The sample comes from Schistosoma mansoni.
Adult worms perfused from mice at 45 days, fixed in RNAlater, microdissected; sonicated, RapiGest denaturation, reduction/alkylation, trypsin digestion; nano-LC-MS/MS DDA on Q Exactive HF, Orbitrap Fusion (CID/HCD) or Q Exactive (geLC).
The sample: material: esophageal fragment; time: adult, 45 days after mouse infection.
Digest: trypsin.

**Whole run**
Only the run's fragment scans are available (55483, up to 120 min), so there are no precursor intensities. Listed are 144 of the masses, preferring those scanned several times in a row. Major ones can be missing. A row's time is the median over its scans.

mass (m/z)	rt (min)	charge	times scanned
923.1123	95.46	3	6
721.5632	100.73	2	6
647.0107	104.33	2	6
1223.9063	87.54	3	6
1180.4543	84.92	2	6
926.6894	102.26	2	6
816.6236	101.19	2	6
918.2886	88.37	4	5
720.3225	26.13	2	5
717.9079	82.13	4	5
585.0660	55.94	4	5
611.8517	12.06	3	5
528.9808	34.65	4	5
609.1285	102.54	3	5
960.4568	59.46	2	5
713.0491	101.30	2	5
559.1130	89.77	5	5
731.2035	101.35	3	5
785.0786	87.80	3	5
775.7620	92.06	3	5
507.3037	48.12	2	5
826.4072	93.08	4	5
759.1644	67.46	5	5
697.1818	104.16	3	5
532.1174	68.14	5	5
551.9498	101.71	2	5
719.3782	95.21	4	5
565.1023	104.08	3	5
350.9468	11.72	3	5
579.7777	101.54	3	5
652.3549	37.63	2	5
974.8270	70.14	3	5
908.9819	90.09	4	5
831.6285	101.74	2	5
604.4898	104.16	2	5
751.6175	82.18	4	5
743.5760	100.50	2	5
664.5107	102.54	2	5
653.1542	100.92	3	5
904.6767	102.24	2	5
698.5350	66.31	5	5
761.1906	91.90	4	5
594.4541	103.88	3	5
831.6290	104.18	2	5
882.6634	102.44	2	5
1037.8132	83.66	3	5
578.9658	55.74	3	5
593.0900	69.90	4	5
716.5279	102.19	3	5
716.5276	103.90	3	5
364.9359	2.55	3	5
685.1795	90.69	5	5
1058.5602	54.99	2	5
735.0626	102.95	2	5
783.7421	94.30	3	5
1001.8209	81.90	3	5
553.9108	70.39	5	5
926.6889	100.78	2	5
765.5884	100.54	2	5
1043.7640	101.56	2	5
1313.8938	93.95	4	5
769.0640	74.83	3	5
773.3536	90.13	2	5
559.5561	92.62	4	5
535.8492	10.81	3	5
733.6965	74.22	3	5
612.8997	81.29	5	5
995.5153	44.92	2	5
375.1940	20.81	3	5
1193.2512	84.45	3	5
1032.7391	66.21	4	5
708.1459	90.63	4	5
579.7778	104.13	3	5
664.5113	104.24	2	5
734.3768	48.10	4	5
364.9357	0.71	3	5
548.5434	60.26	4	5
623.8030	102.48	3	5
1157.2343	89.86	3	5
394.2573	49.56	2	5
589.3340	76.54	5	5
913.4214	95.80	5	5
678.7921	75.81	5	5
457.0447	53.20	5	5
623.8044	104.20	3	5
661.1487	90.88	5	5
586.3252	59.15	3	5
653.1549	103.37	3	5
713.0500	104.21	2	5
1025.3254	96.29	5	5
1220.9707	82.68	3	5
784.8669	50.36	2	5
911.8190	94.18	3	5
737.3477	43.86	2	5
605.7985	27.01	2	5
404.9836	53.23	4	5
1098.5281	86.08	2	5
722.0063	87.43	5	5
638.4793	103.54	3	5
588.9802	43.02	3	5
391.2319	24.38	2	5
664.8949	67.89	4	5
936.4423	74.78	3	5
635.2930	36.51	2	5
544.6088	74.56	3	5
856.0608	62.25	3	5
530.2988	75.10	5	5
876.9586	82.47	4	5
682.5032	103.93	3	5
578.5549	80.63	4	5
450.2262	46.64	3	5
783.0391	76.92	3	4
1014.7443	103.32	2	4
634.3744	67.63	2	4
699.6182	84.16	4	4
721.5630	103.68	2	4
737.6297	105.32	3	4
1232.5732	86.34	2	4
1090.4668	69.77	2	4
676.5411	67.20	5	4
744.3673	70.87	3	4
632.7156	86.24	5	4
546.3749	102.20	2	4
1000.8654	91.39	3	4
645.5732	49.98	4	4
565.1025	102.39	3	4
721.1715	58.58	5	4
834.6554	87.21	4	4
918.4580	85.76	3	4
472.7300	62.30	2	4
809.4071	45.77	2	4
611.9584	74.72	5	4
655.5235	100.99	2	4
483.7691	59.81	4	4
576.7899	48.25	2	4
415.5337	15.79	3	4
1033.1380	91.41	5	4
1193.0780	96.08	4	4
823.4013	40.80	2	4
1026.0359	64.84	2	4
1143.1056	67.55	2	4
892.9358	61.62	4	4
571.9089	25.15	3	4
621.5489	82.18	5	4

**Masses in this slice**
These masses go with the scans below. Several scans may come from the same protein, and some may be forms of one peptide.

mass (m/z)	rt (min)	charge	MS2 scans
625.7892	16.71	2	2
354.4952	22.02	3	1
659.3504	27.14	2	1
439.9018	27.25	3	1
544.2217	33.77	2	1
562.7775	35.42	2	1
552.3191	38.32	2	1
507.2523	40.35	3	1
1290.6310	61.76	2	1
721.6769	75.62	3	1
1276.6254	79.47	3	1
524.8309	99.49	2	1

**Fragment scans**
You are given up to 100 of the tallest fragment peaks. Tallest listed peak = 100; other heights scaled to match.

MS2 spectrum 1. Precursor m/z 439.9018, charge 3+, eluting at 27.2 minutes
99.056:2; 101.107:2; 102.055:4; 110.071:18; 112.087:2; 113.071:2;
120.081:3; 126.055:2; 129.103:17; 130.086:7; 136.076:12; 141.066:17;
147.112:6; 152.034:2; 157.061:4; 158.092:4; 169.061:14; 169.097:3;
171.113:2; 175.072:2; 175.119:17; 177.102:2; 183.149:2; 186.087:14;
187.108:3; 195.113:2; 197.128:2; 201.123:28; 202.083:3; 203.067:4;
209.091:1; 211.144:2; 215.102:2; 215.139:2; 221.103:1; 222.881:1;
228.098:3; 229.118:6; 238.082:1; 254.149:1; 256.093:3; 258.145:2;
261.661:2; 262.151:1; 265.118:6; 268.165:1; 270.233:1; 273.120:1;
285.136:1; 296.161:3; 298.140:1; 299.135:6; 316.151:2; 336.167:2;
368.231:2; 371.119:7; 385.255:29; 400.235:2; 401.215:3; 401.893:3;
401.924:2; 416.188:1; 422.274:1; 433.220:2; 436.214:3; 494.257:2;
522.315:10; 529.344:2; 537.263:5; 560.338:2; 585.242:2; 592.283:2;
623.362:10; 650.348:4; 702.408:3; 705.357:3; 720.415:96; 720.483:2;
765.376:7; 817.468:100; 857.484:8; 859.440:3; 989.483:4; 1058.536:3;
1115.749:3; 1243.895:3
Fragment ions: {"175.119": "y1", "385.255": "y3", "522.315": "y4", "261.661": "y4²⁺", "623.362": "y5", "720.415": "y6", "817.468": "y7", "186.087": "b2", "273.120": "b3", "368.231": "y3-NH3", "702.408": "y6-H2O", "400.235": "y7-H2O²⁺", "169.061": "b2-NH3", "256.093": "b3-NH3", "371.119": "b4-NH3", "158.092": "a2", "175.072": "internal SD-CO", "183.149": "internal LP-CO", "195.113": "internal PP", "201.123": "internal DL-CO", "202.083": "internal NS", "203.067": "internal SD", "211.144": "internal LP", "229.118": "internal DL", "296.161": "internal PPT", "298.140": "internal SDL-H2O", "316.151": "internal SDL", "336.167": "internal PTH", "433.220": "internal PPTH", "110.071": "imm. H", "112.087": "imm. R-NH3"}
Ranking:
1) ANSDLPPTHPIR - 0.99

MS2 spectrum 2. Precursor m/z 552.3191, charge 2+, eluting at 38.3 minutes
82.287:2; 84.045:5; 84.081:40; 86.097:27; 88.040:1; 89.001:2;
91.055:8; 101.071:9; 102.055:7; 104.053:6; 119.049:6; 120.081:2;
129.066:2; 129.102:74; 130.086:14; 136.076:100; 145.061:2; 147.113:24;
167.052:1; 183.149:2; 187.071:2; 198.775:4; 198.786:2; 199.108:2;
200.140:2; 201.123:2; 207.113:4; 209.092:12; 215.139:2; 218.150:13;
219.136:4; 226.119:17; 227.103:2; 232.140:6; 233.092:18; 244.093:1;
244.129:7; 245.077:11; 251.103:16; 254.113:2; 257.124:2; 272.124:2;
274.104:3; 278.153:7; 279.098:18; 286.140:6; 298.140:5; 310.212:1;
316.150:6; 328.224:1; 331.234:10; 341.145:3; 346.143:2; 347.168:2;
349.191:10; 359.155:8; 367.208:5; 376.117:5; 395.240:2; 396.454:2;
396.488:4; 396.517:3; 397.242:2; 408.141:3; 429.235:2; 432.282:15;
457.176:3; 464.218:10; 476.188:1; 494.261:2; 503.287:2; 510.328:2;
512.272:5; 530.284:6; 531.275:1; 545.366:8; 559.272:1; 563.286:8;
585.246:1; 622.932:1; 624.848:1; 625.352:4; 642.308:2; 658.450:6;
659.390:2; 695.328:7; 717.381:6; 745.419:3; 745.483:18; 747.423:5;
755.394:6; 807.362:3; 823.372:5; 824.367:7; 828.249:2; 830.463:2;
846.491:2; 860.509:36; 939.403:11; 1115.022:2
Fragment ions: {"147.113": "y1", "218.150": "y2", "331.234": "y3", "432.282": "y4", "545.366": "y5", "658.450": "y6", "745.483": "y7", "860.509": "y8", "244.129": "b2", "359.155": "b3", "559.272": "b5", "129.102": "y1-H2O", "130.086": "y1-NH3", "200.140": "y2-H2O", "201.123": "y2-NH3", "226.119": "b2-H2O", "227.103": "b2-NH3", "341.145": "b3-H2O", "755.394": "b7-H2O", "88.040": "a1", "531.275": "a5", "298.140": "internal DSL-H2O", "310.212": "internal LIT-H2O", "316.150": "internal DSL", "328.224": "internal LIT", "429.235": "internal DSLI", "84.081": "imm. K-NH3", "86.097": "imm. L/I"}
Ranking:
1) DKDSLITLAK - 0.99
Likely interfering peptide: YDEMVDAMK, charge 2, m/z 551.23; its peaks: y2 278.153, b2 279.098, y3 349.191, b3 408.141, y4 464.218, y5 563.286, y7 823.372

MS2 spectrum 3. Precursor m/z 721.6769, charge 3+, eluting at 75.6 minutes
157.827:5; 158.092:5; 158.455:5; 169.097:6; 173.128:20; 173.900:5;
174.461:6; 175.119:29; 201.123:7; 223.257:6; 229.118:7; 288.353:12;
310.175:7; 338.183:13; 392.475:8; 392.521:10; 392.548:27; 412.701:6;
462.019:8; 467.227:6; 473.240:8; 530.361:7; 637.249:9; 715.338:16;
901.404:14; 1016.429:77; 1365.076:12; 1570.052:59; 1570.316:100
Fragment ions: {"175.119": "y1", "338.183": "y2", "467.227": "y3", "715.338": "y5", "901.404": "y7", "1016.429": "y8", "201.123": "b2", "158.092": "y1-NH3", "173.128": "a2", "473.240": "internal PFID"}
Ranking:
1) TVTC(+57.02)PFIDVIDADTFEYR picked at isotope +1 - 0.90

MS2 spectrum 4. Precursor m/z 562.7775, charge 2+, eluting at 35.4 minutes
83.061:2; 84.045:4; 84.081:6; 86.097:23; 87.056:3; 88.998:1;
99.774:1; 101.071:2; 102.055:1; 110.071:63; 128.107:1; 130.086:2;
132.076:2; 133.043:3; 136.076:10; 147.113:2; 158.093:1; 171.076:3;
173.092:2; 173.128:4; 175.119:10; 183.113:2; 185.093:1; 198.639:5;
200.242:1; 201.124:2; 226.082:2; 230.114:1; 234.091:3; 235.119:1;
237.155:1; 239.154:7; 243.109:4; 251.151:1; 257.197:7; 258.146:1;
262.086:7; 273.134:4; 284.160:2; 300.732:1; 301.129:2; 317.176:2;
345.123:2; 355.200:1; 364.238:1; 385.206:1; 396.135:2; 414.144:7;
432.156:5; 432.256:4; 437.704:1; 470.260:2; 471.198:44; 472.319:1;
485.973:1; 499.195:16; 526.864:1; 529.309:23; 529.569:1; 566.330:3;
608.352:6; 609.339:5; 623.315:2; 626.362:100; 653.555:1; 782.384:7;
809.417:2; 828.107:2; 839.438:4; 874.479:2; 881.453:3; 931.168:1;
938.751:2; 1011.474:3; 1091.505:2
Fragment ions: {"175.119": "y1", "432.256": "y4", "529.309": "y5", "626.362": "y6", "499.195": "b4", "158.093": "y1-NH3", "608.352": "y6-H2O", "609.339": "y6-NH3", "84.045": "a1", "171.076": "a2", "471.198": "a4", "173.128": "internal LS-CO", "183.113": "internal LS-H2O", "201.124": "internal LS", "235.119": "internal HP", "258.146": "internal GLS", "273.134": "internal YH-CO", "301.129": "internal YH", "355.200": "internal PGLS", "86.097": "imm. L/I", "101.071": "imm. Q", "110.071": "imm. H", "136.076": "imm. Y"}
Ranking:
1) (-17.03)-QSYHPPGLSR - 0.90

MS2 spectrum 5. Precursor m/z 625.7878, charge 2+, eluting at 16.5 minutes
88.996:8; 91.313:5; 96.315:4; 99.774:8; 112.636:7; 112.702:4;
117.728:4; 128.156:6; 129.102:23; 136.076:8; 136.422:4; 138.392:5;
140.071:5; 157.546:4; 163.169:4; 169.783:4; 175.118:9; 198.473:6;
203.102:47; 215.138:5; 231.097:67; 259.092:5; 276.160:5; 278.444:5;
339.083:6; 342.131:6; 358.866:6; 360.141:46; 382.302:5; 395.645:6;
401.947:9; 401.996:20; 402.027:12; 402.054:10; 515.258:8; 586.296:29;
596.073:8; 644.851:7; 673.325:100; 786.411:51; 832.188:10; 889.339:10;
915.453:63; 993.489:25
Fragment ions: nothing assigned
Ranking: no confident match

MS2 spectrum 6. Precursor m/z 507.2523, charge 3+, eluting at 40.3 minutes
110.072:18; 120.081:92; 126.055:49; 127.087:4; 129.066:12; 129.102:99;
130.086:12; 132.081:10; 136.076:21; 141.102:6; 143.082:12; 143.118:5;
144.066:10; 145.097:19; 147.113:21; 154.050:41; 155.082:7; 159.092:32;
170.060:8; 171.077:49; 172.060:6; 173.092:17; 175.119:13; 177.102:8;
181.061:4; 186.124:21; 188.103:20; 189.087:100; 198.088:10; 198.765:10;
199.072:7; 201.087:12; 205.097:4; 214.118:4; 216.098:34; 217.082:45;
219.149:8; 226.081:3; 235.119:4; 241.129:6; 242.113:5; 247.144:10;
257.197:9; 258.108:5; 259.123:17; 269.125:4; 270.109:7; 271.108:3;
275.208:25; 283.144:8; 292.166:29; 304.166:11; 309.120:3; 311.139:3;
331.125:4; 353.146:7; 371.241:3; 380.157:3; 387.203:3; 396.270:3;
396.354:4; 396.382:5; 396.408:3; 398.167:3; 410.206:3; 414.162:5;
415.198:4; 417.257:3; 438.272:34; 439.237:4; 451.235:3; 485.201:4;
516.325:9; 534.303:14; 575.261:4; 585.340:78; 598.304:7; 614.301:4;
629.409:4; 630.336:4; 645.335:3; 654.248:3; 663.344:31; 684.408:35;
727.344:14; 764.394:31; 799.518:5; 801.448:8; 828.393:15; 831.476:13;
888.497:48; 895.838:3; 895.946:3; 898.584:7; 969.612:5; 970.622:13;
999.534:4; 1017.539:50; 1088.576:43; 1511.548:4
Fragment ions: {"147.113": "y1", "275.208": "y2", "438.272": "y3", "585.340": "y4", "684.408": "y5", "831.476": "y6", "888.497": "y7", "1017.539": "y8", "1088.576": "y9", "217.082": "b2", "331.125": "b3", "129.102": "y1-H2O", "130.086": "y1-NH3", "257.197": "y2-H2O", "999.534": "y8-H2O", "199.072": "b2-H2O", "414.162": "b4-H2O", "485.201": "b5-H2O", "189.087": "a2", "145.097": "internal TA-CO", "155.082": "internal TA-H2O", "173.092": "internal TA", "177.102": "internal GF-CO", "188.103": "internal NT-CO", "198.088": "internal NT-H2O", "201.087": "internal AE", "205.097": "internal GF", "216.098": "internal NT", "219.149": "internal FV-CO", "247.144": "internal FV", "258.108": "internal AEG", "283.144": "internal FY-CO", "292.166": "internal YK", "304.166": "internal GFV", "311.139": "internal FY", "410.206": "internal VFY", "439.237": "internal FYK", "451.235": "internal GFVF", "120.081": "imm. F", "136.076": "imm. Y"}
Ranking:
1) SENTAEGFVFYKK - 0.99

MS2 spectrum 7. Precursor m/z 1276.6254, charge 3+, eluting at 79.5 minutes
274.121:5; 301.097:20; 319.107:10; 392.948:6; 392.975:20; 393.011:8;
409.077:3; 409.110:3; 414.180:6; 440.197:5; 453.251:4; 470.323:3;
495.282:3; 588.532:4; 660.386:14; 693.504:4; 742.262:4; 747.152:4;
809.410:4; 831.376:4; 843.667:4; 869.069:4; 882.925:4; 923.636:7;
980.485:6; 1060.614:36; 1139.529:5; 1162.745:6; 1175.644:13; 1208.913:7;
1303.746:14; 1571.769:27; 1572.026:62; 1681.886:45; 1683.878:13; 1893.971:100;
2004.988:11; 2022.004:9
Fragment ions: {"660.386": "y5", "1060.614": "y9", "1175.644": "y10", "1303.746": "y11", "1681.886": "y15", "1893.971": "y17", "2022.004": "y18", "319.107": "b3", "2004.988": "y18-NH3", "301.097": "b3-H2O", "414.180": "b4-H2O"}
Ranking:
1) AC(+57.02)SIAQTAFNESIGQLDQPDSGSFKDSTLVMQLLR - 0.60

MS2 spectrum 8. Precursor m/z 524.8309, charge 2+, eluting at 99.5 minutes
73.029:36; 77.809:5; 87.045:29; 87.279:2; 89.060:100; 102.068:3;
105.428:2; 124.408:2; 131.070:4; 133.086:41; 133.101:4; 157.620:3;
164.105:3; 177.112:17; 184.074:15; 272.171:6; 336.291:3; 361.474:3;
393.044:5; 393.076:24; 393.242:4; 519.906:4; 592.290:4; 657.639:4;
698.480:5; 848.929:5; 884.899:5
Fragment ions: nothing assigned
Ranking: unknown

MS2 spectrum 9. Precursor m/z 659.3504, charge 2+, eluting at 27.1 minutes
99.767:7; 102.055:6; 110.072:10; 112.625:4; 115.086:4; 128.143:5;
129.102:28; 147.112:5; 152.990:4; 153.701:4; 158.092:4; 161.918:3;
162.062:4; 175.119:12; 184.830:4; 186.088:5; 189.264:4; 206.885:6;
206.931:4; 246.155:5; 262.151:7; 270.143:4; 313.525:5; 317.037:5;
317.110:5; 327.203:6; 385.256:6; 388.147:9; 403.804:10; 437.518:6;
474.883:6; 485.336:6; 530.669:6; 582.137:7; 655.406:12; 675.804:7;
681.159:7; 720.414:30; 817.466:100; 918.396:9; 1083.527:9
Same neutral mass as scan 1, in a different charge state and at about the same time. Recurring here: scan 1's b2, y1, y3, y6 and y7.
Fragment ions: {"175.119": "y1", "385.256": "y3", "720.414": "y6", "817.466": "y7", "186.088": "b2", "388.147": "b4", "158.092": "a2", "317.110": "internal NSD", "110.072": "imm. H"}
Ranking:
1) ANSDLPPTHPIR - 0.99

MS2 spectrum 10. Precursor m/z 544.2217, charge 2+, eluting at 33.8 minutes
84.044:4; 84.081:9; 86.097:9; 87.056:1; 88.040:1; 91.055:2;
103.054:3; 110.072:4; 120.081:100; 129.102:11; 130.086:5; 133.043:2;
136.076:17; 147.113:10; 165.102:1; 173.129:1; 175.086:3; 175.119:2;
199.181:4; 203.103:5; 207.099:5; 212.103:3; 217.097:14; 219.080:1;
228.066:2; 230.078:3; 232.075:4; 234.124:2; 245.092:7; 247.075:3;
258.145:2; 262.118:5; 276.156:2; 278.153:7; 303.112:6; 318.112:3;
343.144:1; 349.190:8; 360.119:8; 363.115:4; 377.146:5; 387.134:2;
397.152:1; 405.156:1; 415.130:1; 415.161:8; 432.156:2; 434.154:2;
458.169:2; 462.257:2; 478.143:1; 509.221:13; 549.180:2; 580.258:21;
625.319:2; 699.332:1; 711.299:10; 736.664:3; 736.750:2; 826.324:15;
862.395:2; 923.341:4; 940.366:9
Fragment ions: {"147.113": "y1", "278.153": "y2", "349.190": "y3", "509.221": "y4", "580.258": "y5", "711.299": "y6", "826.324": "y7", "940.366": "y8", "262.118": "b2", "377.146": "b3", "129.102": "y1-H2O", "130.086": "y1-NH3", "405.156": "y7-NH3²⁺", "923.341": "y8-NH3", "245.092": "b2-NH3", "360.119": "b3-NH3", "234.124": "a2", "219.080": "internal DM-CO", "230.078": "internal ND", "232.075": "internal AC(+57.02)", "247.075": "internal DM", "303.112": "internal AC(+57.02)A", "318.112": "internal DMA", "363.115": "internal MAC(+57.02)", "432.156": "internal NDMA", "434.154": "internal MAC(+57.02)A", "478.143": "internal DMAC(+57.02)", "84.081": "imm. K-NH3", "87.056": "imm. N", "88.040": "imm. D", "120.081": "imm. F", "133.043": "imm. C(cam)"}
Ranking:
1) FNDMAC(+57.02)AMK - 0.99

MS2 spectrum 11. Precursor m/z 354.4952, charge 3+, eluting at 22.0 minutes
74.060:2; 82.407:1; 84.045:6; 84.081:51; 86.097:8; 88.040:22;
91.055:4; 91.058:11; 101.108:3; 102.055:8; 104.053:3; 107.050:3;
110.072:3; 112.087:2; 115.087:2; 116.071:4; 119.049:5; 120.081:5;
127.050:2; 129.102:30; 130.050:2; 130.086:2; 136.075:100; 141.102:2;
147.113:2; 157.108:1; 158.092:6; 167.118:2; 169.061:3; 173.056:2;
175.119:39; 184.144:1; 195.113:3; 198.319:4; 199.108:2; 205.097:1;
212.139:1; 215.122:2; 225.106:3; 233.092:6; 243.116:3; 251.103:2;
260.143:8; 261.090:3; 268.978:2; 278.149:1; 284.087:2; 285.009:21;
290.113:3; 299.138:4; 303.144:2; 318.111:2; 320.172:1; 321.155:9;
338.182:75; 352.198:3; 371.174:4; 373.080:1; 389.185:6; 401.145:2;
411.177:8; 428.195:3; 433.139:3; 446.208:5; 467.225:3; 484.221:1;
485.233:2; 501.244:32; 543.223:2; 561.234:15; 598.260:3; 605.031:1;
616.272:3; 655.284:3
Fragment ions: {"175.119": "y1", "338.182": "y2", "501.244": "y3", "616.272": "y4", "260.143": "b2", "389.185": "b3", "446.208": "b4", "561.234": "b5", "157.108": "y1-H2O", "158.092": "y1-NH3", "320.172": "y2-H2O", "321.155": "y2-NH3", "484.221": "y3-NH3", "598.260": "y4-H2O", "655.284": "y5-H2O", "243.116": "b2-NH3", "371.174": "b3-H2O", "428.195": "b4-H2O", "543.223": "b5-H2O", "101.108": "a1", "173.056": "internal GD", "261.090": "internal ME", "318.111": "internal MEG", "433.139": "internal MEGD", "84.045": "imm. E-H2O", "84.081": "imm. K-NH3", "88.040": "imm. D", "102.055": "imm. E", "104.053": "imm. M", "112.087": "imm. R-NH3", "136.075": "imm. Y"}
Ranking:
1) KMEGDYYR - 0.99

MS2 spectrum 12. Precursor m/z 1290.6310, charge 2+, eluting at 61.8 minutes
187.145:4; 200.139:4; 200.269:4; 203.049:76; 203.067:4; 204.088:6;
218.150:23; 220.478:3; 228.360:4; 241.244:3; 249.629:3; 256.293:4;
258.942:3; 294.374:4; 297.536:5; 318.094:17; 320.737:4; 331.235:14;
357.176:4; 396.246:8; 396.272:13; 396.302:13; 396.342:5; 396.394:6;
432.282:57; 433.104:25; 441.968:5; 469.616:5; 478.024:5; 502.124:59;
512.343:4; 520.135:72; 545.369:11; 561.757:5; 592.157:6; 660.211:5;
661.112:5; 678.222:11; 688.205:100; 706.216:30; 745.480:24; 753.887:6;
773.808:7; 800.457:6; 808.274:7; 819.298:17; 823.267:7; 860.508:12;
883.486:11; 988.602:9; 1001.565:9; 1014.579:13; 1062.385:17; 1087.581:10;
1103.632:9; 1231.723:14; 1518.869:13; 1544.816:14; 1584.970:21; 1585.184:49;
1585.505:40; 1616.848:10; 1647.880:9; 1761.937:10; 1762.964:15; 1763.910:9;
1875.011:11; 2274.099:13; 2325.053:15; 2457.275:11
Relative to scan 2, the neutral mass is about 1476.62 Da heavier. Recurring here: that scan's y2, y3, y4, y5, y7 and y8.
Fragment ions: {"218.150": "y2", "331.235": "y3", "432.282": "y4", "545.369": "y5", "745.480": "y7", "860.508": "y8", "988.602": "y9", "1103.632": "y10", "1231.723": "y11", "1518.869": "y14", "1761.937": "y16", "203.049": "b1", "433.104": "b3", "520.135": "b4", "706.216": "b5", "819.298": "b6", "1062.385": "b8", "200.139": "y2-H2O", "502.124": "b4-H2O", "688.205": "b5-H2O", "678.222": "a5", "203.067": "internal DS", "318.094": "internal DDS", "357.176": "internal LNE"}
Ranking:
1) (+42.01)-C(+57.02)DDSWLNESSIKDKDSLITLAK - 0.99

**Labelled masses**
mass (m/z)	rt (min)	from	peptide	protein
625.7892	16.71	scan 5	not assigned	-
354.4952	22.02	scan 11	KMEGDYYR	14-3-3 protein, putative (G4LWW0)
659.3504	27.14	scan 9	ANSDLPPTHPIR	14-3-3 protein, putative (G4LWW0)
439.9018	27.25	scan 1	ANSDLPPTHPIR	14-3-3 protein, putative (G4LWW0)
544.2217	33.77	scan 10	FNDMAC(+57.02)AMK	14-3-3 protein, putative (G4LWW0)
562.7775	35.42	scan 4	(-17.03)-QSYHPPGLSR	Putative eukaryotic translation initiation factor 4h (G4VHL6)
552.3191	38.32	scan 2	DKDSLITLAK	14-3-3 protein, putative (G4LWW0)
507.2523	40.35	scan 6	SENTAEGFVFYKK	14-3-3 protein, putative (G4LWW0)
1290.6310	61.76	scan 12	(+42.01)-C(+57.02)DDSWLNESSIKDKDSLITLAK	14-3-3 protein, putative (G4LWW0)
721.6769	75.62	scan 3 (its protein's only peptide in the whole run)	TVTC(+57.02)PFIDVIDADTFEYR picked at isotope +1	Polypeptide N-acetylgalactosaminyltransferase (G4VQ97) (rests on one peptide)
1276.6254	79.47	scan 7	AC(+57.02)SIAQTAFNESIGQLDQPDSGSFKDSTLVMQLLR (uncertain)	14-3-3 protein, putative (G4LWW0), if the peptide is right
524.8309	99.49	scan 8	not assigned	-

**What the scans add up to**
- Scans 1, 2, 6, 9, 10, 11 and 12: 6 peptides of 14-3-3 protein, putative (G4LWW0). These scans cover residues 2-23, 31-39, 118-137 and 166-177 of its 246 residues. Scan 7 may belong here too.